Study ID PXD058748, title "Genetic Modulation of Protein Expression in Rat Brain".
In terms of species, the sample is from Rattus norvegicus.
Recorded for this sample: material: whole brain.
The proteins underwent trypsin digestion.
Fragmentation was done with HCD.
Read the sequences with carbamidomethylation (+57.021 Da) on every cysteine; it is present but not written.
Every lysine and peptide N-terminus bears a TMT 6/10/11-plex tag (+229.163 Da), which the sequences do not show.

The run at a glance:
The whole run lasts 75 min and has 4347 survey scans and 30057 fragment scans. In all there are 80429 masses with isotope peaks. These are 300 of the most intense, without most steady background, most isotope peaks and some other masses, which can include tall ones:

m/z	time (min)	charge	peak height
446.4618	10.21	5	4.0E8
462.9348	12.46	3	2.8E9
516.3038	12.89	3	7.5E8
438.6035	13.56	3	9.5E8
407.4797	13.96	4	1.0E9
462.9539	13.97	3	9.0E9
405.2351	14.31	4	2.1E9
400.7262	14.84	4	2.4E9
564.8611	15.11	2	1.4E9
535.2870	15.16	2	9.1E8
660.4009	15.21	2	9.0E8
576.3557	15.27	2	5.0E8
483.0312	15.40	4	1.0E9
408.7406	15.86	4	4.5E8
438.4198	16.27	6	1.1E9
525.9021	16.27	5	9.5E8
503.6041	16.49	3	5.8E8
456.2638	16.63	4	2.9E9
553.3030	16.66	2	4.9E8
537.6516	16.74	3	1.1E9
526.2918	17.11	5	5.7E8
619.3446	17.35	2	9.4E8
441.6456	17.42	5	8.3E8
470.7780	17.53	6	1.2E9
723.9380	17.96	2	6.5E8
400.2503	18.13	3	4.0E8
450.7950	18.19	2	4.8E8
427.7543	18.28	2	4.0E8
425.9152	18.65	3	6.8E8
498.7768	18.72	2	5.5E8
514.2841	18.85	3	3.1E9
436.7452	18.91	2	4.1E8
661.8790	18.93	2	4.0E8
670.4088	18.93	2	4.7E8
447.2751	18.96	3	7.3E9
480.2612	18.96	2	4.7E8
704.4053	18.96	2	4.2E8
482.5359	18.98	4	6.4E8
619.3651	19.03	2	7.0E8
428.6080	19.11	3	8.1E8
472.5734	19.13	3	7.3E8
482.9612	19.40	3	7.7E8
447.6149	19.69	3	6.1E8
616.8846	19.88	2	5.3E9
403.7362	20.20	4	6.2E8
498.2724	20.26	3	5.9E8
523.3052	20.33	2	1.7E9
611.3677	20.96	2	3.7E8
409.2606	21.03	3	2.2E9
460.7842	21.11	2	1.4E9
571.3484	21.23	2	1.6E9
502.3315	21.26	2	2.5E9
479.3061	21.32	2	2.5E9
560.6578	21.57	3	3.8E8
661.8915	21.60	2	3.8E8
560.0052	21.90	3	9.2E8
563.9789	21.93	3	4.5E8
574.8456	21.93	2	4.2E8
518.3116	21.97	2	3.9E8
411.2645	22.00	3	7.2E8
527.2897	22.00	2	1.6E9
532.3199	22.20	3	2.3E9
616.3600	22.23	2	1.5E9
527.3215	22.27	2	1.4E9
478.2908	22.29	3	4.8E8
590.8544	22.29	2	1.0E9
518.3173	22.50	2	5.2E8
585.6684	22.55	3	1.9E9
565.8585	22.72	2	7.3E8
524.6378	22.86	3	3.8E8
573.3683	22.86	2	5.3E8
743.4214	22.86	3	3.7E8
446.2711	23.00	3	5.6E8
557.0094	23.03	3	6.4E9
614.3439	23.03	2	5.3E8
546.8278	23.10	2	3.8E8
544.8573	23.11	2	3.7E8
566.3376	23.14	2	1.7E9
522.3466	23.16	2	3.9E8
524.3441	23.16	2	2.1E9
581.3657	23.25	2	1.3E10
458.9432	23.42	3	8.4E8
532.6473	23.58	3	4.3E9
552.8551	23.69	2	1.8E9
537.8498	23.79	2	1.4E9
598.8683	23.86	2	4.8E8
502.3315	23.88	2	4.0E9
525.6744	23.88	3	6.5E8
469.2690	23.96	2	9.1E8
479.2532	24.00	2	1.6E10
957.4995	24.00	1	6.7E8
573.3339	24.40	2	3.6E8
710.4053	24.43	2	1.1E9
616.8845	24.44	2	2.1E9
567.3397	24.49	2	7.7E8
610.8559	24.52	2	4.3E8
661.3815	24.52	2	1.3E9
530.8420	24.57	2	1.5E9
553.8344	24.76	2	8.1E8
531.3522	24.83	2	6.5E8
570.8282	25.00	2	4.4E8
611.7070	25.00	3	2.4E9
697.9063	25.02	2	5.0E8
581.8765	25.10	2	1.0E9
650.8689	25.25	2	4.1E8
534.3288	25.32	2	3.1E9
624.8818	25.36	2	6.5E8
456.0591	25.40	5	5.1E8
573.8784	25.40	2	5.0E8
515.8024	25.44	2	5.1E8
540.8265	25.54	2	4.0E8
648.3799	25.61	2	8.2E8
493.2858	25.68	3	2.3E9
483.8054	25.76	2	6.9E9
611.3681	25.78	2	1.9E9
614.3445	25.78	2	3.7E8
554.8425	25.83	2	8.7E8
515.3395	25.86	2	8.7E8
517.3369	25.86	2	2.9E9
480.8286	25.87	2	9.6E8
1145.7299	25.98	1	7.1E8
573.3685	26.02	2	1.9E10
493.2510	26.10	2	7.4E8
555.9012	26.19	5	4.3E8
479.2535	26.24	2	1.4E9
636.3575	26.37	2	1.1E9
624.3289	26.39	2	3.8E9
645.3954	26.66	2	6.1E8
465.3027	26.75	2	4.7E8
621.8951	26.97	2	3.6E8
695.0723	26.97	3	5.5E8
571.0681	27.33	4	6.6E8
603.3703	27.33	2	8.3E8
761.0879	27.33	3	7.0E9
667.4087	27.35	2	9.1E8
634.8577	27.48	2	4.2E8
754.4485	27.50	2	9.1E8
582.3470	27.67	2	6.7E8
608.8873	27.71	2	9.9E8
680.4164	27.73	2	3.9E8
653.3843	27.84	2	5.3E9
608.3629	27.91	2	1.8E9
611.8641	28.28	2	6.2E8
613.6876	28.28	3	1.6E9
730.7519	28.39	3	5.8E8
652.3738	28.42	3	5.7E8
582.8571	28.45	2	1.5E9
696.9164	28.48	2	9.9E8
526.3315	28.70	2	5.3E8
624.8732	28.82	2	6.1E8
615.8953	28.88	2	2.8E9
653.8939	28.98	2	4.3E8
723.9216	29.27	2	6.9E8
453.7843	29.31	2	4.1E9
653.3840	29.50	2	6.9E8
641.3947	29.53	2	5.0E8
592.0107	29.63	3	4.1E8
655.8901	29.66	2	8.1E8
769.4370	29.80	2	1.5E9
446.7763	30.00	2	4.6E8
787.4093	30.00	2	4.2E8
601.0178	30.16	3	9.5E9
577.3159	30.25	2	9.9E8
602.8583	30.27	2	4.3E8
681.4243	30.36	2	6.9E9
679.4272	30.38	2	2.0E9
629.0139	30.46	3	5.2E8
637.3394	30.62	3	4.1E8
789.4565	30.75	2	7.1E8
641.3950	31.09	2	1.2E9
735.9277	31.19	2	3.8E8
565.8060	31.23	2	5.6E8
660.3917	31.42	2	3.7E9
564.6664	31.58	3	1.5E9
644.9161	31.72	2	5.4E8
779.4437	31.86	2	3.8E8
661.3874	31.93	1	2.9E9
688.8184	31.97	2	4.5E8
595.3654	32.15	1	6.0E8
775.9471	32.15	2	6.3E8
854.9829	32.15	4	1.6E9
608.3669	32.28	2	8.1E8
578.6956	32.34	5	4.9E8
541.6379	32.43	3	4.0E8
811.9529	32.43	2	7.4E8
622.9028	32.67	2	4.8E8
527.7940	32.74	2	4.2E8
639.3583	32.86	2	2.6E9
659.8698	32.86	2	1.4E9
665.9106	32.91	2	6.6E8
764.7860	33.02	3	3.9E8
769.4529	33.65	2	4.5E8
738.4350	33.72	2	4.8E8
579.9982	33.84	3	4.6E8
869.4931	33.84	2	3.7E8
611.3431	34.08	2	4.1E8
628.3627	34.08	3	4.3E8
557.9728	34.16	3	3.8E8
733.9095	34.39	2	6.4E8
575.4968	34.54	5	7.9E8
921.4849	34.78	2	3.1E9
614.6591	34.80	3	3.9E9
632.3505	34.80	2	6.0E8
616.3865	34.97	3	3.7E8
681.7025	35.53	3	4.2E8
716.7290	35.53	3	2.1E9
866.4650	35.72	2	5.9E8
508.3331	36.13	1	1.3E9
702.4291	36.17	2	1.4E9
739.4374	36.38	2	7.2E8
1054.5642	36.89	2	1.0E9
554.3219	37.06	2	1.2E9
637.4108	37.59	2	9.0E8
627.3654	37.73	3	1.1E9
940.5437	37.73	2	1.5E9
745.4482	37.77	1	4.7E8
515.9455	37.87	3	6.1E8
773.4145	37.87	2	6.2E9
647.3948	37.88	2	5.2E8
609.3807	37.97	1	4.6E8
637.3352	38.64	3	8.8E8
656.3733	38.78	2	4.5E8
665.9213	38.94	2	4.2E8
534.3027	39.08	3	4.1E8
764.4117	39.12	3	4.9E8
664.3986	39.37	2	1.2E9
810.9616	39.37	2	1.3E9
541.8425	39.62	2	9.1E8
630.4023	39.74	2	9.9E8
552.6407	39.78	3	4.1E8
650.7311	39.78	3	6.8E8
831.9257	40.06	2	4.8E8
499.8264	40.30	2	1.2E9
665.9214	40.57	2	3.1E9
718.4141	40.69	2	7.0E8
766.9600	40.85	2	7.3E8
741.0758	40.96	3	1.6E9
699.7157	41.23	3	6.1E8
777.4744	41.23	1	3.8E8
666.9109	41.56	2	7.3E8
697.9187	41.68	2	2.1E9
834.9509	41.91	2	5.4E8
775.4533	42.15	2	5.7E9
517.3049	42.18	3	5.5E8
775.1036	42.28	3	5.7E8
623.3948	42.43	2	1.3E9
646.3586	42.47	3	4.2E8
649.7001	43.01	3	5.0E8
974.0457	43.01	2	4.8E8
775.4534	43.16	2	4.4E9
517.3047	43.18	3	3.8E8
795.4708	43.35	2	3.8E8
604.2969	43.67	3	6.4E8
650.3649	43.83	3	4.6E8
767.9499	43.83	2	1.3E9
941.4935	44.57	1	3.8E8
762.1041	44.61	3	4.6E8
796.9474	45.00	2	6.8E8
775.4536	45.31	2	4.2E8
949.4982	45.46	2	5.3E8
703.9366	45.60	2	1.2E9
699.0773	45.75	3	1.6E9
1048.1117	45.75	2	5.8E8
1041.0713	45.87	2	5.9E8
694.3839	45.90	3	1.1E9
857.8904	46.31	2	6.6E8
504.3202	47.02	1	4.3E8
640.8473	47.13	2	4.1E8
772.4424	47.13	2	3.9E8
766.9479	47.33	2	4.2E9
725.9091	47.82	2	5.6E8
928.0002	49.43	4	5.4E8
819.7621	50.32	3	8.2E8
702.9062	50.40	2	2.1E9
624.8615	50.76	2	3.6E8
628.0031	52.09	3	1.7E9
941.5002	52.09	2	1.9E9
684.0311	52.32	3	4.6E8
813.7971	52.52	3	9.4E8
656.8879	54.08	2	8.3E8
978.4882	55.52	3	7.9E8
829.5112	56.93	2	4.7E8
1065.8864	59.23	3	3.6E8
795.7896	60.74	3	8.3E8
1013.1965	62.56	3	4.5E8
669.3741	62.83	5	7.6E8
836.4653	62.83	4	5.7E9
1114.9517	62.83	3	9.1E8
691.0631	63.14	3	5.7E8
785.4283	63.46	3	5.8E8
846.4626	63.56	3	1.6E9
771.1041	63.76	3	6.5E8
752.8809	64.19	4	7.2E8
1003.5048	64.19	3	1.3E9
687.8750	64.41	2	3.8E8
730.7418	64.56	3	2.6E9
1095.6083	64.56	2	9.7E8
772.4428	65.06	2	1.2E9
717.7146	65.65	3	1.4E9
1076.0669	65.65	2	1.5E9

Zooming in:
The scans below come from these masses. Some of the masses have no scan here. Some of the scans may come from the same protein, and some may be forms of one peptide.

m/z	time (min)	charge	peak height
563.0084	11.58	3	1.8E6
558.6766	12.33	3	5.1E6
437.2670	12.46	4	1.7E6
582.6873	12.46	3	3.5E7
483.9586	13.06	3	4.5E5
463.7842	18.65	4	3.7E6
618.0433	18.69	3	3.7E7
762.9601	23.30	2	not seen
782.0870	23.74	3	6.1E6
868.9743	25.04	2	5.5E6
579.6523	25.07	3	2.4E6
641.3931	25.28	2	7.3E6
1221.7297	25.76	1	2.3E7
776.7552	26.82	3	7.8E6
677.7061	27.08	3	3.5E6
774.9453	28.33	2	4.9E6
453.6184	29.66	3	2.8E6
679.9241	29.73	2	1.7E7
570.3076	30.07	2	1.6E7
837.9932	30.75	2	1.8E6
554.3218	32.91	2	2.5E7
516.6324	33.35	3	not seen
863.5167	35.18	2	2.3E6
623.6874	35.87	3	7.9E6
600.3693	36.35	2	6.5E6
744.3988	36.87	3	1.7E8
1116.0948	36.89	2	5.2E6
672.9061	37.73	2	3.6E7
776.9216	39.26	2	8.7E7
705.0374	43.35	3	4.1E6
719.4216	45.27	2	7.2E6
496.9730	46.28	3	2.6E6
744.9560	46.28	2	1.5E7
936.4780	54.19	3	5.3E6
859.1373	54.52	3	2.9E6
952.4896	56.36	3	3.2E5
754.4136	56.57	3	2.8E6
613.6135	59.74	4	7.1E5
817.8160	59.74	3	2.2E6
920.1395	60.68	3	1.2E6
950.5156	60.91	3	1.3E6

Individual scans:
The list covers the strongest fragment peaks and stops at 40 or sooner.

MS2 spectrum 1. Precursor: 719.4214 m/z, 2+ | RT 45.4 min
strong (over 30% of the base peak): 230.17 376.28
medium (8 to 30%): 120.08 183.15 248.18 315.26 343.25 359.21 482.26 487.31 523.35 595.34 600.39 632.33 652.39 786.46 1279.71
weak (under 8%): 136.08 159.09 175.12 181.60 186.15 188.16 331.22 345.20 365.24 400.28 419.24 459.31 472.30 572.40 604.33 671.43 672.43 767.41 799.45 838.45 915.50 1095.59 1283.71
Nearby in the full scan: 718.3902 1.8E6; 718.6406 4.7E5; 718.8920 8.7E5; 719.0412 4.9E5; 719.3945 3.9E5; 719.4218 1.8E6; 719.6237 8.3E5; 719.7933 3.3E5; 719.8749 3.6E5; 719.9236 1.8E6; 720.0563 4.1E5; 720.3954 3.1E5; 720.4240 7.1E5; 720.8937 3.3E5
Candidate sequences:
1. LGSLADEFK: confident, 99%
Identified fragments: whole tag = 230.17, y1 = 376.28, b6 = 786.46, F immonium = 120.08, b1 = 343.25, a1 = 315.26, y3 = 652.39, b3 = 487.31, y2 = 523.35, b4 = 600.39, a4 = 572.40, y5 = 838.45, b2 = 400.28, b7 = 915.50, y8 = 1095.59, y4 = 767.41, b5 = 671.43, a3 = 459.31

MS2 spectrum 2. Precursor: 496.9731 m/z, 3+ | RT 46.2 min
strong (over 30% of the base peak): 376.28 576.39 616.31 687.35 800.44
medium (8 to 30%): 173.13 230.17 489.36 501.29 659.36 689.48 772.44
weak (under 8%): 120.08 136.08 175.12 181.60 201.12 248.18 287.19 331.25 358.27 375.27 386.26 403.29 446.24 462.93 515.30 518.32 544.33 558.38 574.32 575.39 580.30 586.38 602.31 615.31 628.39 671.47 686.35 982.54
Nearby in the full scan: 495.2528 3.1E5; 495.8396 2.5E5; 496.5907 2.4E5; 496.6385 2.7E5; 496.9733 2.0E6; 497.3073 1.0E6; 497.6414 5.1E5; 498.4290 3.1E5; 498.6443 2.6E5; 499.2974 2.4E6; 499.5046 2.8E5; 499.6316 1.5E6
Candidate sequences:
1. GVDDALLSLK: confident, 99%
Identified fragments: b4 = 616.31, b5 = 687.35, y3 = 576.39, y1 = 376.28, b6 = 800.44, y2 = 489.36, whole tag = 230.17, a6 = 772.44, b3 = 501.29, y4 = 689.48, a5 = 659.36, int LS-CO = 173.13, b2 = 386.26, b8-H2O = 982.54, b1 = 287.19, y3-H2O = 558.38, y4-H2O = 671.47, a2 = 358.27, int LS = 201.12

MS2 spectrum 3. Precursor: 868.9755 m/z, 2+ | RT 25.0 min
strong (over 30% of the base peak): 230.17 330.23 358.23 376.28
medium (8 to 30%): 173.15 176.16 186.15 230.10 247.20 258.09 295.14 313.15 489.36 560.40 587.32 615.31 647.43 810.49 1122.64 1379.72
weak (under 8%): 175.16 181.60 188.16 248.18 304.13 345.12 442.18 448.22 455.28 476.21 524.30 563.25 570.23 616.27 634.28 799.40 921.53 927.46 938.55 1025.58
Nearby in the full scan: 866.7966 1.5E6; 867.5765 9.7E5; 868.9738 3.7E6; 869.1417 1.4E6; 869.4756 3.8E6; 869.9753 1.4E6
Candidate sequences:
1. QPCPSQYSAIK: confident, 99%
Identified fragments: whole tag = 230.17, b1 = 358.23, a1 = 330.23, y1 = 376.28, int PC = 258.09, y4 = 647.43, y2 = 489.36, y8 = 1122.64, int PC-CO = 230.10, int PSQ = 313.15, y3 = 560.40, y5 = 810.49, a3 = 587.32, int PSQ-H2O = 295.14, b3 = 615.31, y10 = 1379.72, y7 = 1025.58, b2 = 455.28, int PCPSQ = 570.23, int PCPS = 442.18, int CPS = 345.12, b6 = 927.46, y6-NH3 = 921.53, int PSQYSA = 634.28, b5 = 799.40, int PSQY = 476.21, y6 = 938.55, int PSQYS = 563.25

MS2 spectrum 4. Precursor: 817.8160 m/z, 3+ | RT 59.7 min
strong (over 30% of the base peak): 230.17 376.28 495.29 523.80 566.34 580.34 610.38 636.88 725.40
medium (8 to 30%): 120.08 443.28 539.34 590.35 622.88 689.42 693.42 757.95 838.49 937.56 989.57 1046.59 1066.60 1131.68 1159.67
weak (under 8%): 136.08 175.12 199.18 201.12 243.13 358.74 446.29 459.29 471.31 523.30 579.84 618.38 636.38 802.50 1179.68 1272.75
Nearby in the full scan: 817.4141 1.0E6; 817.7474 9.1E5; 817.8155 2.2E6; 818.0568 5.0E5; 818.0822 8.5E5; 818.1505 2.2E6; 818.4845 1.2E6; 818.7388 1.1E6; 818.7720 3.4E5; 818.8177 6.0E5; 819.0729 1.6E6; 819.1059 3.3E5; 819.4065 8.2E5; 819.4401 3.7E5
Candidate sequences:
1. KETGDGIILEVLDAYK: confident, 99%
Identified fragments: b7++ = 580.34, b6++ = 523.80, b5++ = 495.29, b8++ = 636.88, y3 = 610.38, whole tag = 230.17, y4 = 725.40, y1 = 376.28, y2 = 539.34, y5 = 838.49, b6 = 1046.59, b9++ = 693.42, b7 = 1159.67, b10++ = 757.95, b5 = 989.57, a7 = 1131.68, y6 = 937.56, y7 = 1066.60, y8++ = 590.35, int LE = 243.13, b8 = 1272.75, Y immonium = 136.08, b2++ = 358.74, y8 = 1179.68

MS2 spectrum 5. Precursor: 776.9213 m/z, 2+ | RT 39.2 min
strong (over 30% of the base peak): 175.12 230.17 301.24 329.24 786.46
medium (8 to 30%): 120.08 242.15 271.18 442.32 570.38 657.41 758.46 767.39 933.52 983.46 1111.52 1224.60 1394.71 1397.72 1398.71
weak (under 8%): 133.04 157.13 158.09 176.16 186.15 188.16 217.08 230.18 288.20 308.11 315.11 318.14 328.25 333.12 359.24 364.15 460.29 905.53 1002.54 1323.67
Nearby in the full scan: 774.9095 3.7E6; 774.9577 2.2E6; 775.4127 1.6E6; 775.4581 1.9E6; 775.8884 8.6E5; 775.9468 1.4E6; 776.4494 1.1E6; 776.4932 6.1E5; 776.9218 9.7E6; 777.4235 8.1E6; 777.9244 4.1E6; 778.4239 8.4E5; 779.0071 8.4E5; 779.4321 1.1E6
Candidate sequences:
1. VLQSEFCTAIR: confident, 99%
Identified fragments: whole tag = 230.17, b1 = 329.24, y1 = 175.12, b5 = 786.46, a1 = 301.24, y10 = 1224.60, F immonium = 120.08, b3 = 570.38, b2 = 442.32, b6 = 933.52, y6 = 767.39, b4 = 657.41, y8 = 983.46, y9 = 1111.52, int LQ = 242.15, a5 = 758.46, y2-NH3 = 271.18, y1-NH3 = 158.09, y3 = 359.24, int SE = 217.08, a6 = 905.53, y2 = 288.20, int CTA = 333.12, y4 = 460.29, int CTA-H2O = 315.11, int SEF = 364.15, int FC = 308.11, C(cam) immonium = 133.04

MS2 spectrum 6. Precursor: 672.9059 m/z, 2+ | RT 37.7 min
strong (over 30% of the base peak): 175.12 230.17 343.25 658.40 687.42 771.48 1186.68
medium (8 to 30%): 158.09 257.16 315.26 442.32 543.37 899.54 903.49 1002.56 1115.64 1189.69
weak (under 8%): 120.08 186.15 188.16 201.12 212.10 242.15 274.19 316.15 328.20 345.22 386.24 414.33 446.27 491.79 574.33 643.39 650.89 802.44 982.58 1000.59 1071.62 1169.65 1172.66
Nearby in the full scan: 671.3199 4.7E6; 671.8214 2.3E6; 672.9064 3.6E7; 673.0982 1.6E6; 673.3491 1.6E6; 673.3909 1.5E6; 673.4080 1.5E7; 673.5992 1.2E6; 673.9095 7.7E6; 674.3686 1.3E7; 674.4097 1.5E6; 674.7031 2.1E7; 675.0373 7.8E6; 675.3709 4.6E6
Candidate sequences:
1. LVTDIQTAVR: confident, 99%
Identified fragments: b4 = 658.40, whole tag = 230.17, y6 = 687.42, y1 = 175.12, b1 = 343.25, b5 = 771.48, y9 = 1002.56, a1 = 315.26, b2 = 442.32, y8 = 903.49, b6 = 899.54, y2-NH3 = 257.16, b3 = 543.37, y1-NH3 = 158.09, y7 = 802.44, b7-H2O = 982.58, b7 = 1000.59, y4 = 446.27, y5 = 574.33, int VTD = 316.15, y3 = 345.22, a2 = 414.33, b8 = 1071.62, int IQ = 242.15, y3-NH3 = 328.20, y2 = 274.19, int VT = 201.12

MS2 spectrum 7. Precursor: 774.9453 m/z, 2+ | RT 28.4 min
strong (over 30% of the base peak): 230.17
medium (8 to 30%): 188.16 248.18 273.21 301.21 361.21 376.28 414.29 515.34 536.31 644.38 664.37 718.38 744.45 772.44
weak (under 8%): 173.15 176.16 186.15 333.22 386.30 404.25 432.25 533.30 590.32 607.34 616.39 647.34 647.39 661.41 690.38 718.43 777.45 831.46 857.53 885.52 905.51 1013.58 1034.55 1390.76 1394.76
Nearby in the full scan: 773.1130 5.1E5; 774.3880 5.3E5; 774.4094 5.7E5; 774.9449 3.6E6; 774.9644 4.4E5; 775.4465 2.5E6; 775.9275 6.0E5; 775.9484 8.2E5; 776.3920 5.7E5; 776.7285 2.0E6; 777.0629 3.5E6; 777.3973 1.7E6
Candidate sequences:
1. ALTEQLQCK: confident, 99%
Identified fragments: whole tag = 230.17, b1 = 301.21, y1 = 376.28, b5 = 772.44, a1 = 273.21, b2 = 414.29, b4 = 644.38, y2 = 536.31, b3 = 515.34, a5 = 744.45, y3 = 664.37, a2 = 386.30, y4 = 777.45, b6 = 885.52, y3-NH3 = 647.34, b7 = 1013.58, y5 = 905.51, a4 = 616.39, a6 = 857.53, y6 = 1034.55

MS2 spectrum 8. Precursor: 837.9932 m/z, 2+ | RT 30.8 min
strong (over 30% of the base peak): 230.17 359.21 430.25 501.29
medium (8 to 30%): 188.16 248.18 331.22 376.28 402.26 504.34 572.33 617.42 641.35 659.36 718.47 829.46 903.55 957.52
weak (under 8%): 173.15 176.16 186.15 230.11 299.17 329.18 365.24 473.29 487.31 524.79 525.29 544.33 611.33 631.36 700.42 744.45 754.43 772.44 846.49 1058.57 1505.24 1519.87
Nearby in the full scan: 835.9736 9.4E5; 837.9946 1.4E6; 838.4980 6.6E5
Candidate sequences:
1. EAAASLGQTLQK: confident, 99%
Identified fragments: whole tag = 230.17, b1 = 359.21, b2 = 430.25, b3 = 501.29, b5 = 659.36, y1 = 376.28, b4 = 572.33, y2 = 504.34, a1 = 331.22, a2 = 402.26, b8 = 957.52, y6 = 903.55, y3 = 617.42, b5-H2O = 641.35, y4 = 718.47, b7 = 829.46, a3 = 473.29, a5 = 631.36, b6-H2O = 754.43, b6 = 772.44, a4 = 544.33, a6 = 744.45, b9 = 1058.57, y2-NH3 = 487.31, int QT = 230.11, int ASLG = 329.18, int LGQ = 299.17

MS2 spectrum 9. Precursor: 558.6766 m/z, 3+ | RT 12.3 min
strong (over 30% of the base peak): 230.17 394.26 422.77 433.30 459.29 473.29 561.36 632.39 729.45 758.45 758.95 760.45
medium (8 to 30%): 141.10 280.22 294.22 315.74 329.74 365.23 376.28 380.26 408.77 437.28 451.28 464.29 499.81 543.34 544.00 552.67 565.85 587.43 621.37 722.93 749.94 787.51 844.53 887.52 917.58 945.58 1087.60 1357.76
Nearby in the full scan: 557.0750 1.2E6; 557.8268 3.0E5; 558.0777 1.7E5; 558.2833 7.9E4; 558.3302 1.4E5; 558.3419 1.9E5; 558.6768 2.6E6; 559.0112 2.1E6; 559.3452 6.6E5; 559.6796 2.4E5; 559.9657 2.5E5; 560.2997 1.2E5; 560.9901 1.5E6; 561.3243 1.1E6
Candidate sequences:
1. KAEGTPAQGK: confident, 99%
Identified fragments: y5 = 729.45, y2 = 433.30, b5++ = 473.29, whole tag = 230.17, y4 = 632.39, y3 = 561.36, b3++ = 394.26, b4++ = 422.77, a5 = 917.58, b5 = 945.58, b4 = 844.53, prec-H2O+++ = 552.67, y1 = 376.28, b5-H2O++ = 464.29, b1 = 587.43, y5++ = 365.23, b3 = 787.51, y9 = 1087.60, b1++ = 294.22, b8++ = 621.37, y7 = 887.52, b2++ = 329.74

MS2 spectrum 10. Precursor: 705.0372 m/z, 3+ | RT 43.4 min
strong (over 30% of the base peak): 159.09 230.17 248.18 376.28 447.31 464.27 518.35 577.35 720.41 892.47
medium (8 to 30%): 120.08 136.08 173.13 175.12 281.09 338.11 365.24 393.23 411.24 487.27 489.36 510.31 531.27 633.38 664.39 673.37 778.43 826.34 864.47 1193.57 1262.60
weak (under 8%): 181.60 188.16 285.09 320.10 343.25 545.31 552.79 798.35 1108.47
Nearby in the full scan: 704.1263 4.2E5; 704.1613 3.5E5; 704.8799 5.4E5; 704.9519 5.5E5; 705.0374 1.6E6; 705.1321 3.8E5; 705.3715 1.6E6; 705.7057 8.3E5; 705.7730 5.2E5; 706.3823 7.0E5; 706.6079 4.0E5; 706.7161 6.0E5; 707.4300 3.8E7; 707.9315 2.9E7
Candidate sequences:
1. YALSGGNWDSISDAAK: confident, 99%
Identified fragments: whole tag = 230.17, y1 = 376.28, b7 = 892.47, W immonium = 159.09, y5 = 720.41, y2 = 447.31, b2 = 464.27, y3 = 518.35, b3 = 577.35, b6 = 778.43, b4 = 664.39, y4 = 633.38, a7 = 864.47, b1 = 393.23, a1 = 365.24, Y immonium = 136.08, b10-H2O = 1262.60, b9 = 1193.57

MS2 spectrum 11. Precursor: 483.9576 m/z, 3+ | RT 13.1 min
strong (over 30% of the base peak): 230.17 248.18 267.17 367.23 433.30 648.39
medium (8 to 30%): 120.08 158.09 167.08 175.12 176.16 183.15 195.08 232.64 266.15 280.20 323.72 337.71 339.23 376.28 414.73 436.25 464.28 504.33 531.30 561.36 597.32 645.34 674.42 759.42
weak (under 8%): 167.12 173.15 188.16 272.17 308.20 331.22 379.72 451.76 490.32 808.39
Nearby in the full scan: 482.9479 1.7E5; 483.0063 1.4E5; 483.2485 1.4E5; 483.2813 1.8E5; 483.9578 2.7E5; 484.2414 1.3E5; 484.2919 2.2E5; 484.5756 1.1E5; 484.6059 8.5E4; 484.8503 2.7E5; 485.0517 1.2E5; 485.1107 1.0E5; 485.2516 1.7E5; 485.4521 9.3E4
Candidate sequences:
1. HPPLQSGAGK: confident, 99%
Identified fragments: b1 = 367.23, whole tag = 230.17, y2 = 433.30, y5 = 648.39, y1 = 376.28, y4 = 561.36, b2++ = 232.64, b2 = 464.28, a1 = 339.23, y3 = 504.33, b4++ = 337.71, y6-NH3 = 759.42, b4 = 674.42, b6-H2O++ = 436.25, y6-H2O++ = 379.72, int PPL = 308.20

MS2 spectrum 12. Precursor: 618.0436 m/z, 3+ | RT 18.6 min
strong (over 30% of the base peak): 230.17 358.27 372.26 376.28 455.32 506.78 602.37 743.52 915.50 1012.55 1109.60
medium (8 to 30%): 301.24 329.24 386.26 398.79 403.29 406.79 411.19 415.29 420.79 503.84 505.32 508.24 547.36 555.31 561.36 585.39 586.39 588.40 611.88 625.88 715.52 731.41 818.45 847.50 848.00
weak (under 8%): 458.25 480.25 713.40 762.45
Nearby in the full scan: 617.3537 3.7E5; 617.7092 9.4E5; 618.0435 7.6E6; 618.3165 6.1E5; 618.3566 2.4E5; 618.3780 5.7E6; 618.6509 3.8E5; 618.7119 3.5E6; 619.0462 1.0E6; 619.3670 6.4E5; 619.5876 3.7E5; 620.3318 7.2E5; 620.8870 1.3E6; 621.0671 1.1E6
Candidate sequences:
1. VGKPPPSEPEK: confident, 99%
Identified fragments: whole tag = 230.17, y3 = 602.37, b3++ = 372.26, a2 = 358.27, y8 = 1109.60, y7 = 1012.55, y6 = 915.50, y7++ = 506.78, b3 = 743.52, int KP = 455.32, y1 = 376.28, b4++ = 420.79, b8++ = 625.88, a3 = 715.52, y5 = 818.45, y8++ = 555.31, b1 = 329.24, b2 = 386.26, a1 = 301.24, int PPPSE = 508.24, int GK = 415.29, b7++ = 561.36, y2 = 505.32, int PPSE = 411.19, y4 = 731.41, y10++ = 762.45, y6++ = 458.25, y4-H2O = 713.40

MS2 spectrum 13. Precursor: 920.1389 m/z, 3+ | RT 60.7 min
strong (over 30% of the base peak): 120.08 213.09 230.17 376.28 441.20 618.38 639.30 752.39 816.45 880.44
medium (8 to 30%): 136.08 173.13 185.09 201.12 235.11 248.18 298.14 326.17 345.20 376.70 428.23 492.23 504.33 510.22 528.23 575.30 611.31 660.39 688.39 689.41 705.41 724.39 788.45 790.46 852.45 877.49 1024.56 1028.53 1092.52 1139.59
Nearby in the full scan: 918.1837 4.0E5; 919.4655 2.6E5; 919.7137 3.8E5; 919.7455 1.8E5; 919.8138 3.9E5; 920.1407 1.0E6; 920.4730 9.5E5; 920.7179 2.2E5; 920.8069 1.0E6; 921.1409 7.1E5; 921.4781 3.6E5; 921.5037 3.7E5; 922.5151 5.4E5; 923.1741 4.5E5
Candidate sequences:
1. DM(ox)FLQPDLDSLVDFSTANQK: confident, 99%
Identified fragments: b5 = 880.44, whole tag = 230.17, b5-CH4SO = 816.45, int PD = 213.09, b3 = 639.30, y1 = 376.28, b4 = 752.39, y3 = 618.38, int PDLD = 441.20, F immonium = 120.08, b4-CH4SO = 688.39, y4 = 689.41, b2 = 492.23, y2 = 504.33, y5 = 790.46, b3-CH4SO = 575.30, y6 = 877.49, int PDL = 326.17, b7 = 1092.52, a5 = 852.45, y8 = 1139.59, b2-CH4SO = 428.23, a4 = 724.39, int PDLDS = 528.23, int SL-CO = 173.13, int FS = 235.11, a3 = 611.31, b1 = 345.20, b7-CH4SO = 1028.53, int SL = 201.12, int PD-CO = 185.09, y7 = 1024.56

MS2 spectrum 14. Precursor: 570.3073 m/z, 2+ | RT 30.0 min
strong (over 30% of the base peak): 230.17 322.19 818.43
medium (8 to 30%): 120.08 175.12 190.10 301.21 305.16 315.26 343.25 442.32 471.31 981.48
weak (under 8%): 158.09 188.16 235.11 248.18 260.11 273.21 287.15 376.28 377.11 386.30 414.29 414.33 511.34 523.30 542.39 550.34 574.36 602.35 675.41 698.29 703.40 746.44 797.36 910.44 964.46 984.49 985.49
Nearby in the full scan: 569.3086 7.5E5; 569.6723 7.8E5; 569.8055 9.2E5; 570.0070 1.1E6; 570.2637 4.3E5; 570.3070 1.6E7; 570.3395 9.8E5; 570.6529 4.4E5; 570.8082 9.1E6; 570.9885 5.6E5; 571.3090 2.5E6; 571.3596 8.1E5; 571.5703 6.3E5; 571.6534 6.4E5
Candidate sequences:
1. LVCTDFR: confident, 99%
Identified fragments: y2 = 322.19, b5 = 818.43, whole tag = 230.17, b1 = 343.25, y1 = 175.12, b2 = 442.32, F immonium = 120.08, y2-NH3 = 305.16, a1 = 315.26, b3 = 602.35, y1-NH3 = 158.09, y6 = 797.36, int CTD = 377.11, b4 = 703.40, a2 = 414.33, a3 = 574.36, y5 = 698.29, a4 = 675.41, int VC = 260.11

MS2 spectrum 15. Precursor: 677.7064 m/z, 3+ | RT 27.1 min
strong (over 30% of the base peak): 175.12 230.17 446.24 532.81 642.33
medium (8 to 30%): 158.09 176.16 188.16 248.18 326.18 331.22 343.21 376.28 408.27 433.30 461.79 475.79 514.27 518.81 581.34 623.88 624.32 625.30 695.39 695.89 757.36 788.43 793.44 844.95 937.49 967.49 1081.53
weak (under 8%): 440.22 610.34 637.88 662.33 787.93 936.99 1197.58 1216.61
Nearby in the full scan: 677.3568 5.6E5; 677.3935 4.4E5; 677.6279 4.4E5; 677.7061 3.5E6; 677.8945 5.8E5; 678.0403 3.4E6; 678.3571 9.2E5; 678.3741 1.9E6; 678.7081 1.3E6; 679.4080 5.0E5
Candidate sequences:
1. TDFKNPIDQGNPAR: confident, 99%
Identified fragments: whole tag = 230.17, y6 = 642.33, b5++ = 532.81, b2 = 446.24, y1 = 175.12, y3-NH3 = 326.18, b8++ M+1 = 695.89, y9 = 967.49, b8++ = 695.39, y6-NH3 = 625.30, b4++ = 475.79, y3 = 343.21, y7 = 757.36, y12++ = 793.44, b11++ = 844.95, b6++ = 581.34, b10++ M+1 = 788.43, y10 = 1081.53, y5 = 514.27, b1 = 331.22, y1-NH3 = 158.09, y4-NH3 = 440.22, b7++ = 637.88, b10++ = 787.93

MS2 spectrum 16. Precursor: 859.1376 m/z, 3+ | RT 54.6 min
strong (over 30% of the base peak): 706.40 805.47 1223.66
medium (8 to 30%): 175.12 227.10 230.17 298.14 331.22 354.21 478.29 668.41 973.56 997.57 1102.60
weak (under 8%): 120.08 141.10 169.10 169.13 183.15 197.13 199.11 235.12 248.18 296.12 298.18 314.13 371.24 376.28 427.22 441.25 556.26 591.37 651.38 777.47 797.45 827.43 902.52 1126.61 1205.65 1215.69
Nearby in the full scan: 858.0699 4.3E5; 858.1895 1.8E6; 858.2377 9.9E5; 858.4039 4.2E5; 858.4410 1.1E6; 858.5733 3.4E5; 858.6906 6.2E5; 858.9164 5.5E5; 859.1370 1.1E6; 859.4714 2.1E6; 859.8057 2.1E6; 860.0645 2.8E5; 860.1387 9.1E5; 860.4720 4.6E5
Candidate sequences:
1. TFLDVPAELHPESLEPLSPVR: confident, 99%
Identified fragments: b4 = 706.40, b5 = 805.47, y11 = 1223.66, y6 = 668.41, whole tag = 230.17, b8 = 1102.60, int PAE = 298.14, y9 = 997.57, y3-NH3 = 354.21, y1 = 175.12, b2 = 478.29, b1 = 331.22, int PE = 227.10, b7 = 973.56, int PES = 314.13, b3 = 591.37, F immonium = 120.08, int PA = 169.10, int PE-CO = 199.11, y10 = 1126.61, int PA-CO = 141.10, a5 = 777.47, y3 = 371.24, y4-NH3 = 441.25, int HP = 235.12, int PESLE = 556.26, y6-NH3 = 651.38, b9 = 1215.69, int VP-CO = 169.13, int PESL = 427.22, y7 = 797.45, int PLS = 298.18, int VP = 197.13, int PES-H2O = 296.12, b6 = 902.52, y11-H2O = 1205.65

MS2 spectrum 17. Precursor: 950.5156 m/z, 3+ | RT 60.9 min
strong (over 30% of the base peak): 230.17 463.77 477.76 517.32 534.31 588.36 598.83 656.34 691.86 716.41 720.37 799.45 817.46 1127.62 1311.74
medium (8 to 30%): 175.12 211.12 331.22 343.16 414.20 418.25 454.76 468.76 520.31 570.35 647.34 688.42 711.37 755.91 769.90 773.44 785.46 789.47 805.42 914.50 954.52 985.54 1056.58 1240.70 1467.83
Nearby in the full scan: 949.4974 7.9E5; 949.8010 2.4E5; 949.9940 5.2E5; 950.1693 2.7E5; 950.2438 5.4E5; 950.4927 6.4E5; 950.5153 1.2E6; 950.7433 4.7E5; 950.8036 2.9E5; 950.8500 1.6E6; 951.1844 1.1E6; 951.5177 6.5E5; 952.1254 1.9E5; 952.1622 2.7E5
Candidate sequences:
1. TSVAQTHLEDAGVAIAAAEAAVQQLR: confident, 99%
Identified fragments: b6 = 817.46, b10++ = 656.34, b12++ = 720.37, b7++ = 477.76, b5 = 716.41, y11 = 1127.62, b4 = 588.36, b9++ = 598.83, b8++ = 534.31, b11++ = 691.86, whole tag = 230.17, b3 = 517.32, y13 = 1311.74, b6-H2O = 799.45, y10 = 1056.58, y12 = 1240.70, y1 = 175.12, y7 = 785.46, b7-H2O++ = 468.76, y9 = 985.54, b13++ = 769.90, b14++ = 805.42, b2 = 418.25, b4-H2O = 570.35, b12-H2O++ = 711.37, y15 = 1467.83, b7 = 954.52, y8 = 914.50, int DAGV = 343.16, a5 = 688.42, b10-H2O++ = 647.34, b1 = 331.22, a6 = 789.47

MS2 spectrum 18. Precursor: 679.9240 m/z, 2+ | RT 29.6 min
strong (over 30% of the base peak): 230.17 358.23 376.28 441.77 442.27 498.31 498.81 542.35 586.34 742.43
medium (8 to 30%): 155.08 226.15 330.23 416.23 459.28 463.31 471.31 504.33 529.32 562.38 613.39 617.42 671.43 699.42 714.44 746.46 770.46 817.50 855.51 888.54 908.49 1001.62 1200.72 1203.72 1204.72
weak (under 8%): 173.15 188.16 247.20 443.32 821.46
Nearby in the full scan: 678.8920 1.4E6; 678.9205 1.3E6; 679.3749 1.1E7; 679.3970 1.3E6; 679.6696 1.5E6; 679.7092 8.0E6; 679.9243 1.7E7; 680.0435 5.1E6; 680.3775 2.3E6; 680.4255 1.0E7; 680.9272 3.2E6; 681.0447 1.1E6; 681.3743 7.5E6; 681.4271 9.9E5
Candidate sequences:
1. QLAAELQK: confident, 99%
Identified fragments: whole tag = 230.17, b1 = 358.23, y1 = 376.28, b5 = 742.43, b3 = 542.35, b2 = 471.31, a1 = 330.23, b4 = 613.39, y3 = 617.42, y2 = 504.33, y5 = 817.50, y6 = 888.54, y7 = 1001.62, b6 = 855.51, y4 = 746.46, a5 = 714.44, a2 = 443.32

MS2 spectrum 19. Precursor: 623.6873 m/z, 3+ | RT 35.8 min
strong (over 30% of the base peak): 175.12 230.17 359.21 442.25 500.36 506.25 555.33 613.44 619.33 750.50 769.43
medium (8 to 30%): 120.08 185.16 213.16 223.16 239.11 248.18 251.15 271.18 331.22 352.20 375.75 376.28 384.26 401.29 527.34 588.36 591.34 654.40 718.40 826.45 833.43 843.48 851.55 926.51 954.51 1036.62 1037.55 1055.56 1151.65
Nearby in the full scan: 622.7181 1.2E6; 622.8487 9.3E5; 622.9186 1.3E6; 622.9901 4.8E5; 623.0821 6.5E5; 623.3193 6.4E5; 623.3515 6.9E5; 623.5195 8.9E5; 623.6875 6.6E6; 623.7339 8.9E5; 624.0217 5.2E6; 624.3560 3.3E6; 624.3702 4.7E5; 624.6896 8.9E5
Candidate sequences:
1. EM(ox)LVDGQTHLVLIR: confident, 99%
Identified fragments: y5 = 613.44, y4 = 500.36, y6 = 750.50, b3-CH4SO = 555.33, y1 = 175.12, b5-CH4SO = 769.43, b2 = 506.25, whole tag = 230.17, b3 = 619.33, b1 = 359.21, b2-CH4SO = 442.25, y7 = 851.55, b4-CH4SO = 654.40, y3 = 401.29, y6++ = 375.75, y2-NH3 = 271.18, a1 = 331.22, b7-CH4SO = 954.51, int HL = 251.15, b5 = 833.43, int HL-CO = 223.16, int TH = 239.11, b6-CH4SO = 826.45, y10 = 1151.65, a3 = 591.34, y9 = 1036.62, int LV-CO = 185.16, int LV = 213.16, b4 = 718.40, b8-CH4SO = 1055.56, int THL = 352.20, y3-NH3 = 384.26

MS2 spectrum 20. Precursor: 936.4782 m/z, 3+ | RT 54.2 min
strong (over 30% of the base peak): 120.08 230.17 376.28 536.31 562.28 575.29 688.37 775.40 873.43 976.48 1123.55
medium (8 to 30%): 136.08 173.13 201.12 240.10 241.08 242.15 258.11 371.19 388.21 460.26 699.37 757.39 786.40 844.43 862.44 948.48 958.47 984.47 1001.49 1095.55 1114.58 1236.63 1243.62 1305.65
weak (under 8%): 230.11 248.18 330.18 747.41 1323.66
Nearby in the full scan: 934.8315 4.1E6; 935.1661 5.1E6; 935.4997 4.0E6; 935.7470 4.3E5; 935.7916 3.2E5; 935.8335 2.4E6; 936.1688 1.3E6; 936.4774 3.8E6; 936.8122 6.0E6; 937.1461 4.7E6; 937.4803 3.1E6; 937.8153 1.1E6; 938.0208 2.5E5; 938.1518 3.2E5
Candidate sequences:
1. TEDLSSNFLSLQEIQSSYCK: confident, 99%
Identified fragments: b7 = 976.48, b3 = 575.29, F immonium = 120.08, whole tag = 230.17, y2 = 536.31, b8 = 1123.55, b4 = 688.37, y5 = 873.43, y1 = 376.28, b5 = 775.40, y4 = 786.40, y3 = 699.37, b6 = 862.44, a8 = 1095.55, b6-H2O = 844.43, y6 = 1001.49, b10-H2O = 1305.65, int LS-CO = 173.13, int QE = 258.11, a7 = 948.48, b7-H2O = 958.47, y6-NH3 = 984.47, int LQ = 242.15, b9 = 1236.63, y7 = 1114.58, int LQE = 371.19, int QE-H2O = 240.10, b5-H2O = 757.39, int LS = 201.12, Y immonium = 136.08, b2 = 460.26, y8 = 1243.62, b10 = 1323.66, int QE-CO = 230.11, a5 = 747.41

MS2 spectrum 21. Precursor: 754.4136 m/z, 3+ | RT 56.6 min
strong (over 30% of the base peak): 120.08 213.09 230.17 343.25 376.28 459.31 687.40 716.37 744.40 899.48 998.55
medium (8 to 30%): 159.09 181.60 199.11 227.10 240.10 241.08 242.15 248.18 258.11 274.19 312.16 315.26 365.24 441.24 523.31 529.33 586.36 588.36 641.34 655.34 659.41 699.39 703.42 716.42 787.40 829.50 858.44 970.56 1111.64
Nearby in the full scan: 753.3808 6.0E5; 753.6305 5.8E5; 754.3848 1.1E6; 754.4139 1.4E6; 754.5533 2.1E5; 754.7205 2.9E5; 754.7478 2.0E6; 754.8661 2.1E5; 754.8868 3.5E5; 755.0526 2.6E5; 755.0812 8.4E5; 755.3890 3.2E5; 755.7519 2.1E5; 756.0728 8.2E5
Candidate sequences:
1. LWGTPDVIQEIQEM(ox)K: confident, 99%
Identified fragments: b6 = 899.48, whole tag = 230.17, b4 = 687.40, b7 = 998.55, y1 = 376.28, b1 = 343.25, int PD = 213.09, y2-CH4SO = 459.31, y4-CH4SO = 716.42, y3-CH4SO = 588.36, b3 = 586.36, b8 = 1111.64, int QE = 258.11, b2 = 529.33, y5-CH4SO = 829.50, int PDV = 312.16, W immonium = 159.09, a4 = 659.41, a1 = 315.26, a7 = 970.56, y13-NH3++ = 858.44, int TP = 199.11, int IQ = 242.15, y2 = 523.31, int QE-H2O = 240.10

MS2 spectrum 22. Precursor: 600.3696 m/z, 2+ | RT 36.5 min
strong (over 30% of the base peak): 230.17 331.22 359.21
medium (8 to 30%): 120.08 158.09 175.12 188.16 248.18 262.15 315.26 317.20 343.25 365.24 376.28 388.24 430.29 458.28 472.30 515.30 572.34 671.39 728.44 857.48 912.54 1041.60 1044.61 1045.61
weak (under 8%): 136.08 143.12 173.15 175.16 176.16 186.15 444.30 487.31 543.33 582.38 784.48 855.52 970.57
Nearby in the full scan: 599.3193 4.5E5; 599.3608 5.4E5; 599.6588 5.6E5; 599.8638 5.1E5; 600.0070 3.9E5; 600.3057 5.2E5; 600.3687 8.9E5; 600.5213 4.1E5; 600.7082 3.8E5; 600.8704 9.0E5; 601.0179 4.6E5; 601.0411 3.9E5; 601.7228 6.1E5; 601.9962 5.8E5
Candidate sequences:
1. LEAQLAGLR: confident, 99%
Identified fragments: whole tag = 230.17, y1 = 175.12, b4 = 671.39, b1 = 343.25, b2 = 472.30, y8 = 857.48, b7 = 912.54, y7 = 728.44, y1-NH3 = 158.09, a1 = 315.26, b5 = 784.48, b3 = 543.33, a2 = 444.30, b6 = 855.52

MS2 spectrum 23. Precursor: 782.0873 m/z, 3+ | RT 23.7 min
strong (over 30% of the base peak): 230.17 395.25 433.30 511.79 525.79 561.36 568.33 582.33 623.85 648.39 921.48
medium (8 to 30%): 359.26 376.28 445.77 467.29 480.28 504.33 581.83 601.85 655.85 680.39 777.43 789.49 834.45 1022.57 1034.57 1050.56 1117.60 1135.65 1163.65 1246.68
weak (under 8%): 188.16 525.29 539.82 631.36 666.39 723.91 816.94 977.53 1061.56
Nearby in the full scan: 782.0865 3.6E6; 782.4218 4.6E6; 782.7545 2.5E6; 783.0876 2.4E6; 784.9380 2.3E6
Candidate sequences:
1. SKDTCIM(ox)ISGESGAGK: confident, 99%
Identified fragments: b5++ = 525.79, b3++ = 395.25, whole tag = 230.17, b6++ = 582.33, y5 = 648.39, y2 = 433.30, y8 = 921.48, y4 = 561.36, b7++ = 655.85, y7 = 834.45, b4++ = 445.77, y3 = 504.33, y1 = 376.28, b3 = 789.49, b5 = 1050.56, y9 = 1034.57, a5 = 1022.57, y10-CH4SO = 1117.60, b7-CH4SO = 1246.68, a6 = 1135.65, y6 = 777.43, b6 = 1163.65, y5-NH3 = 631.36

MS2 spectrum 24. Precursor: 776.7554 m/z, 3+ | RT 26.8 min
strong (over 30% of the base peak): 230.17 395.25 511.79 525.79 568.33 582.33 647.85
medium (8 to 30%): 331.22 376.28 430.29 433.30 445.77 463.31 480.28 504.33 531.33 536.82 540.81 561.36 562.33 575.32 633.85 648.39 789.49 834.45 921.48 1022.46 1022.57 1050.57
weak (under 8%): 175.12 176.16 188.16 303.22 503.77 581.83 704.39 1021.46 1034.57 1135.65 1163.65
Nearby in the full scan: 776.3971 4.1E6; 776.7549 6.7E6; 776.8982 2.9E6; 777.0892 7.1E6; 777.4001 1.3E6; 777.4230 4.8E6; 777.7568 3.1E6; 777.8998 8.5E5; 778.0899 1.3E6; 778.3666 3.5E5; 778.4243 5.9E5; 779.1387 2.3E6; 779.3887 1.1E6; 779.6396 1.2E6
Relative to scan 23, this peptide measures about 16.00 Da lighter. The peaks in common include scan 23's y1, y2, y3, y4, y5, y7, y8 and y9. Shifted by that mass, divided by the ion's charge: that scan's b7++ to 647.85.
Candidate sequences:
1. SKDTCIMISGESGAGK: confident, 99%
Identified fragments: b5++ = 525.79, whole tag = 230.17, b3++ = 395.25, b6++ = 582.33, b7++ = 647.85, y2 = 433.30, y8 = 921.48, y5 = 648.39, y4 = 561.36, y7 = 834.45, y3 = 504.33, y1 = 376.28, b4++ = 445.77, b5 = 1050.57, a5 = 1022.57, b3 = 789.49, y9 = 1034.57, b6 = 1163.65, a6 = 1135.65, b8++ = 704.39

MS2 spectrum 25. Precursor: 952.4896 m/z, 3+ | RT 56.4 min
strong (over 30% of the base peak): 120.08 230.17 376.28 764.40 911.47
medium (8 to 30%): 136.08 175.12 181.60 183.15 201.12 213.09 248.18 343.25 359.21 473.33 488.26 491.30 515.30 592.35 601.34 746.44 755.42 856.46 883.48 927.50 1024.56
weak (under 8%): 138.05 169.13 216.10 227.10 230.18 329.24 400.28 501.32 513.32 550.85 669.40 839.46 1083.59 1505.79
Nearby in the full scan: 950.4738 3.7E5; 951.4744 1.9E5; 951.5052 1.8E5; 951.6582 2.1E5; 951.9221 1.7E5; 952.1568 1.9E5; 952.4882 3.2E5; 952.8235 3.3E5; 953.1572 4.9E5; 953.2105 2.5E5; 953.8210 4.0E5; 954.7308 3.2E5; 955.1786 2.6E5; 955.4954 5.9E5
Candidate sequences:
1. EEIYFLNTNNAFSGVATYTDK: confident, 99%
Identified fragments: whole tag = 230.17, y1 = 376.28, b4 = 764.40, b5 = 911.47, F immonium = 120.08, b6 = 1024.56, b2 = 488.26, b3 = 601.34, y3 = 592.35, Y immonium = 136.08, y5 = 856.46, a5 = 883.48, y2 = 491.30, y4 = 755.42, y6 = 927.50, b1 = 359.21, int NT = 216.10, y8 = 1083.59

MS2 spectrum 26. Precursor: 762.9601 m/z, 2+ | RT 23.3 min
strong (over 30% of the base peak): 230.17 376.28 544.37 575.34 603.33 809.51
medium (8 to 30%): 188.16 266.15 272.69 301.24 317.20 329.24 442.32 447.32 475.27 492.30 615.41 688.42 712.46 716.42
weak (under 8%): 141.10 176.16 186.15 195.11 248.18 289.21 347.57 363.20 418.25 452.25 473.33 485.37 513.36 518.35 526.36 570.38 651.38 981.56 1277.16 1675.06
Candidate sequences:
1. STGQLPPAPAK: confident, 99%
Identified fragments: whole tag = 230.17, b4 = 603.33, y3 = 544.37, a4 = 575.34, y6 = 809.51, y1 = 376.28, b5 = 716.42, b3 = 475.27, a5 = 688.42, y5 = 712.46, y4 = 615.41, y2 = 447.32, b1 = 317.20, int PPA = 266.15, b2 = 418.25, int PP = 195.11, int PPAP = 363.20, a1 = 289.21, y3-H2O = 526.36, b8 = 981.56

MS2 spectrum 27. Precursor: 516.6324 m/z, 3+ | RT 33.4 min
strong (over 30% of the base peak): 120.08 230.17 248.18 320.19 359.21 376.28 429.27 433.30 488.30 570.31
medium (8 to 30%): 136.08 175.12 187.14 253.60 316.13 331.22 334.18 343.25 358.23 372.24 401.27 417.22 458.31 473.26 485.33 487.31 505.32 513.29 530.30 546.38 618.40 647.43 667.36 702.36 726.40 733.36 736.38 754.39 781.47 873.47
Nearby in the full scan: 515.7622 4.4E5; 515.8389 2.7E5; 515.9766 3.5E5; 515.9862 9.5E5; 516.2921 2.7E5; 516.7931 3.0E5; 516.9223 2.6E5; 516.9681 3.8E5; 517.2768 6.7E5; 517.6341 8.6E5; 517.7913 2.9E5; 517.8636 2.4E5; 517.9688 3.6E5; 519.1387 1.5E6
Candidate sequences:
1. EPGGPSFTIGK: confident, 99%
Identified fragments: y2 = 433.30, whole tag = 230.17, b4 = 570.31, y1 = 376.28, F immonium = 120.08, b1 = 359.21, y3 = 546.38, b6 = 754.39, b6-H2O = 736.38, b5 = 667.36, b3 = 513.29, y4 = 647.43, a1 = 331.22, a6 = 726.40

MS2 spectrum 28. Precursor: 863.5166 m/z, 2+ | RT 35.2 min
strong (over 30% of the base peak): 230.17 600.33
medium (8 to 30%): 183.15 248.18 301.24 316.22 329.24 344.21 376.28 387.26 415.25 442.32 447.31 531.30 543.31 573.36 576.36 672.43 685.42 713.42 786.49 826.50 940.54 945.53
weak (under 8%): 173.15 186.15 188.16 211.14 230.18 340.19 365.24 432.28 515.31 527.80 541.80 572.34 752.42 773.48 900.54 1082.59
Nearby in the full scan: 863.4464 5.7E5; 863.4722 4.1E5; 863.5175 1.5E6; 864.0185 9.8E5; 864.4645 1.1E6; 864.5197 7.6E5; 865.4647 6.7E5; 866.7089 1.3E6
Candidate sequences:
1. NAQGIINPIEAK: confident, 99%
Identified fragments: whole tag = 230.17, b4 = 600.33, b1 = 344.21, b5 = 713.42, a5 = 685.42, y1 = 376.28, b3 = 543.31, y5 = 786.49, b2 = 415.25, y2 = 447.31, y3 = 576.36, b7 = 940.54, int PI-CO = 183.15, a1 = 316.22, b6 = 826.50, a2 = 387.26, a3 = 515.31, y6 = 900.54, int PIE = 340.19, int PI = 211.14, a4 = 572.34

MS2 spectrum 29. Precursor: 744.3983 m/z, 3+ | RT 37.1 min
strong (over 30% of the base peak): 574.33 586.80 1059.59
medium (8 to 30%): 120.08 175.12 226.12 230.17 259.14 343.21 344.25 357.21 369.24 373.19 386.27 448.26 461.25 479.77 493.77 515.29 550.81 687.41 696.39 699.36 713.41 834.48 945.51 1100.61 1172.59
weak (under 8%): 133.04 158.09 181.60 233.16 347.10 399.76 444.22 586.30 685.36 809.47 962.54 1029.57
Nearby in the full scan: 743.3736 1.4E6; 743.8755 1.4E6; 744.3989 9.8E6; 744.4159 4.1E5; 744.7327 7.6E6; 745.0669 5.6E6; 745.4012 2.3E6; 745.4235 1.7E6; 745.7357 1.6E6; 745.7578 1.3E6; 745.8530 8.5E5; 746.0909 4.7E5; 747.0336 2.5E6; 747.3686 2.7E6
Candidate sequences:
1. RPTEICADPQFIIGGATR: confident, 99%
Identified fragments: b8++ = 586.80, y10 = 1059.59, y6 = 574.33, b8 = 1172.59, y8 = 834.48, y7 = 687.41, b4++ = 357.21, int PQ = 226.12, y5 = 461.25, b4-NH3 = 696.39, b6++ = 493.77, whole tag = 230.17, int PQF = 373.19, b4 = 713.41, b10++ = 699.36, y1 = 175.12, F immonium = 120.08, b1 = 386.27, y2-NH3 = 259.14, y9-NH3 = 945.51, y5-NH3 = 444.22, y9 = 962.54, b5-NH3 = 809.47, int CAD = 347.10, C(cam) immonium = 133.04, y1-NH3 = 158.09

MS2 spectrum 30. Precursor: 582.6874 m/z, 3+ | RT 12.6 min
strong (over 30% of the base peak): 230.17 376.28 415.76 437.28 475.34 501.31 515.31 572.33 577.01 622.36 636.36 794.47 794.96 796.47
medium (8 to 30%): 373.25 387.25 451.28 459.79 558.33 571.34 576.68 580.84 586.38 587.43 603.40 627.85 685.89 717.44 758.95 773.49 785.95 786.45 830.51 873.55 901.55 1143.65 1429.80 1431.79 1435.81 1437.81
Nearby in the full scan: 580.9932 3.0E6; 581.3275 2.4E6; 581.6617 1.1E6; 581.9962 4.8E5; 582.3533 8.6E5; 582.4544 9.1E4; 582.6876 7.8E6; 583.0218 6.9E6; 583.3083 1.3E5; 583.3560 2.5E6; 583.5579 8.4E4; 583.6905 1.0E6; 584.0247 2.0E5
Candidate sequences:
1. KGEGAQNQVK: confident, 99%
Identified fragments: prec-NH3+++ = 577.01, y1 = 376.28, b8++ = 636.36, b7++ = 572.33, whole tag = 230.17, b6++ = 515.31, y2 = 475.34, b4++ = 415.76, b3++ = 387.25, y4 = 717.44, b5++ = 451.28, y3 = 603.40, y3-NH3 = 586.38, b5 = 901.55, prec-H2O+++ = 576.68, b4 = 830.51, b7 = 1143.65, a5 = 873.55, b8-NH3++ = 627.85, b9++ = 685.89, b3 = 773.49, b1 = 587.43

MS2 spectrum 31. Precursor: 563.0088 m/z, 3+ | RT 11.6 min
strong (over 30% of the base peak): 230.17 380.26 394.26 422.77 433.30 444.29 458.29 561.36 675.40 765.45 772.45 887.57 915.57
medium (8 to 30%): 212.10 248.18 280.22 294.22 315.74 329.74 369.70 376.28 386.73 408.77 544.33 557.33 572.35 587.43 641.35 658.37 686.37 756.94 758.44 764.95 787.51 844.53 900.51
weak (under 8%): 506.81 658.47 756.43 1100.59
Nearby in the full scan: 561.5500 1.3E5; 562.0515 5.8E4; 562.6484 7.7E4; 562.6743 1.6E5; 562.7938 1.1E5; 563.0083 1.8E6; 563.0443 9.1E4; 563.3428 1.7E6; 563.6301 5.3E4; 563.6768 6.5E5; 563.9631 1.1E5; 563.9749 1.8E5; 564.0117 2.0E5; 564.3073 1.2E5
Candidate sequences:
1. KAEGAPNQGK: confident, 99%
Identified fragments: b4++ = 422.77, y2 = 433.30, whole tag = 230.17, b5++ = 458.29, y5 = 772.45, b3++ = 394.26, a5 = 887.57, y4 = 675.40, y3 = 561.36, b5 = 915.57, b4 = 844.53, prec-NH3+++ = 557.33, y1 = 376.28, b1 = 587.43, y5++ = 386.73, y3-NH3 = 544.33, int PN = 212.10, b3 = 787.51, y7 = 900.51, y4-NH3 = 658.37, b2++ = 329.74, b1++ = 294.22, b6++ = 506.81, b2 = 658.47, y9 = 1100.59

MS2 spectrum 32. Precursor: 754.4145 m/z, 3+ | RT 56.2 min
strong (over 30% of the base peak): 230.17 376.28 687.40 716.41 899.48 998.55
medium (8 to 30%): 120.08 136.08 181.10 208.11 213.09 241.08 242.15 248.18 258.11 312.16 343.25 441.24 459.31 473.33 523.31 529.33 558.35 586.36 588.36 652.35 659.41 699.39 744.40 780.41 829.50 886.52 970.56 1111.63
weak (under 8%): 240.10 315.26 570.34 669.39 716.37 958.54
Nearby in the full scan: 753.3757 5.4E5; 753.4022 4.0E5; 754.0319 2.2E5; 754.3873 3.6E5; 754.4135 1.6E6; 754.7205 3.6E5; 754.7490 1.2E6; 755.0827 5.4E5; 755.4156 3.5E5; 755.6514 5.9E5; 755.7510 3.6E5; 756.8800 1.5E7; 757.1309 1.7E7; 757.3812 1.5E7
Same precursor as scan 21 and at about the same time. Shared peaks include that scan's b2, b3, b4, b6, b7, b8, y1 and y2.
Candidate sequences:
1. LWGTPDVIQEIQEM(ox)K: confident, 99%
Identified fragments: b6 = 899.48, whole tag = 230.17, b4 = 687.40, b7 = 998.55, y1 = 376.28, y4-CH4SO = 716.41, int PD = 213.09, y3-CH4SO = 588.36, y2-CH4SO = 459.31, b1 = 343.25, b8 = 1111.63, b2 = 529.33, b3 = 586.36, int QE = 258.11, y5-CH4SO = 829.50, int IQ = 242.15, a4 = 659.41, y3 = 652.35, y4 = 780.41, y2 = 523.31, int PDV = 312.16, a7 = 970.56, a1 = 315.26, y6-CH4SO = 958.54, b4-H2O = 669.39, int QE-H2O = 240.10

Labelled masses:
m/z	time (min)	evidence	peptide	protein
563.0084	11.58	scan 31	KAEGAPNQGK	Rrbp1
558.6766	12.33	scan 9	KAEGTPAQGK	Rrbp1
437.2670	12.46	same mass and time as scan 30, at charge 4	KGEGAQNQVK	Rrbp1
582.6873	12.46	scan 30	KGEGAQNQVK	Rrbp1
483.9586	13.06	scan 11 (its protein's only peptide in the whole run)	HPPLQSGAGK	Nudt22 (rests on one peptide)
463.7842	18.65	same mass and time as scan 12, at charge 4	VGKPPPSEPEK	Pclo
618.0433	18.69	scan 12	VGKPPPSEPEK	Pclo
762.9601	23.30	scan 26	STGQLPPAPAK	Pclo
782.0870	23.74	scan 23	SKDTCIM(ox)ISGESGAGK	Myo1d
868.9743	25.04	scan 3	QPCPSQYSAIK	Bpnt1
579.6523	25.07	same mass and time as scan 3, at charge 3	QPCPSQYSAIK	Bpnt1
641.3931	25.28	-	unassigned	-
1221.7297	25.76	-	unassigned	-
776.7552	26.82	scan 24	SKDTCIMISGESGAGK	Myo1d
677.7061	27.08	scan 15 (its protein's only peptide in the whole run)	TDFKNPIDQGNPAR	Cnih2 (rests on one peptide)
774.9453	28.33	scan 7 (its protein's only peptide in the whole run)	ALTEQLQCK	Azi2 (rests on one peptide)
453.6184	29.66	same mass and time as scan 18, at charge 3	QLAAELQK	Pclo
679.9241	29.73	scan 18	QLAAELQK	Pclo
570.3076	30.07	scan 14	LVCTDFR	Mtmr12
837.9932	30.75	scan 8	EAAASLGQTLQK	Sun2
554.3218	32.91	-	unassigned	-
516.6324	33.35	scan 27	EPGGPSFTIGK	Grin2b
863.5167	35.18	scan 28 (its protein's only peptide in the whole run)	NAQGIINPIEAK	Tfip11 (rests on one peptide)
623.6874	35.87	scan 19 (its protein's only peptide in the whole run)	EM(ox)LVDGQTHLVLIR	Agap2 (rests on one peptide)
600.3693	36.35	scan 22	LEAQLAGLR	Sun2
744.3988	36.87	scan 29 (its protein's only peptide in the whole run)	RPTEICADPQFIIGGATR	Capn2 (rests on one peptide)
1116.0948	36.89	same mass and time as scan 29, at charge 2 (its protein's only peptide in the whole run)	RPTEICADPQFIIGGATR	Capn2 (rests on one peptide)
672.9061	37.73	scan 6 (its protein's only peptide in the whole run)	LVTDIQTAVR	Psap (rests on one peptide)
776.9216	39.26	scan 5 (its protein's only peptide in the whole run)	VLQSEFCTAIR	Lin7a (rests on one peptide)
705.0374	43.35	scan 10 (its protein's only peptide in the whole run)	YALSGGNWDSISDAAK	Rps6ka2 (rests on one peptide)
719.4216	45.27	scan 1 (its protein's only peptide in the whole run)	LGSLADEFK	G22p1 (rests on one peptide)
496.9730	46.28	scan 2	GVDDALLSLK	Grin2b
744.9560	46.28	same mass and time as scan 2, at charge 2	GVDDALLSLK	Grin2b
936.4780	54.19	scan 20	TEDLSSNFLSLQEIQSSYCK	Mtmr12
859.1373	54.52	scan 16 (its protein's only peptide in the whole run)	TFLDVPAELHPESLEPLSPVR	Ppp1r3g (rests on one peptide)
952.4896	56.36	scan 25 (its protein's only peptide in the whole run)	EEIYFLNTNNAFSGVATYTDK	Crtac1 (rests on one peptide)
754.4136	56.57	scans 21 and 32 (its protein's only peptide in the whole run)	LWGTPDVIQEIQEM(ox)K	Slc2a3 (rests on one peptide)
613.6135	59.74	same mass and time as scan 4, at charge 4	KETGDGIILEVLDAYK	Pclo
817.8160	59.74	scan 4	KETGDGIILEVLDAYK	Pclo
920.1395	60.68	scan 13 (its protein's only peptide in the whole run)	DM(ox)FLQPDLDSLVDFSTANQK	Mybbp1a (rests on one peptide)
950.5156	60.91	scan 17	TSVAQTHLEDAGVAIAAAEAAVQQLR	Pclo

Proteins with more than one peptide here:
- Scans 2 and 27: 2 peptides of Glutamate receptor ionotropic, NMDA 2B (Grin2b, Q00960). These scans cover residues 594-604 and 713-722 of its 1482 residues.
- Scans 4, 12, 17, 18 and 26: 5 peptides of Protein piccolo (Pclo, Q9JKS6). These scans cover residues 933-943, 983-993, 2251-2266, 4568-4575 and 4847-4872 of its 5085 residues.
- Scans 8 and 22: 2 peptides of Similar to SUN2 (Predicted), isoform CRA_a (Sun2, A6HST7). These scans cover residues 427-435 and 519-530 of its 730 residues.
- Scans 9, 30 and 31: 3 peptides of Ribosome-binding protein 1 (Rrbp1, F1M853). These scans cover residues 230-239, 531-540 and 621-630 of its 1453 residues.
- Scans 14 and 20: 2 peptides of Myotubularin-related protein 12 (Mtmr12, Q5FVM6). These scans cover residues 76-82 and 315-334 of its 748 residues.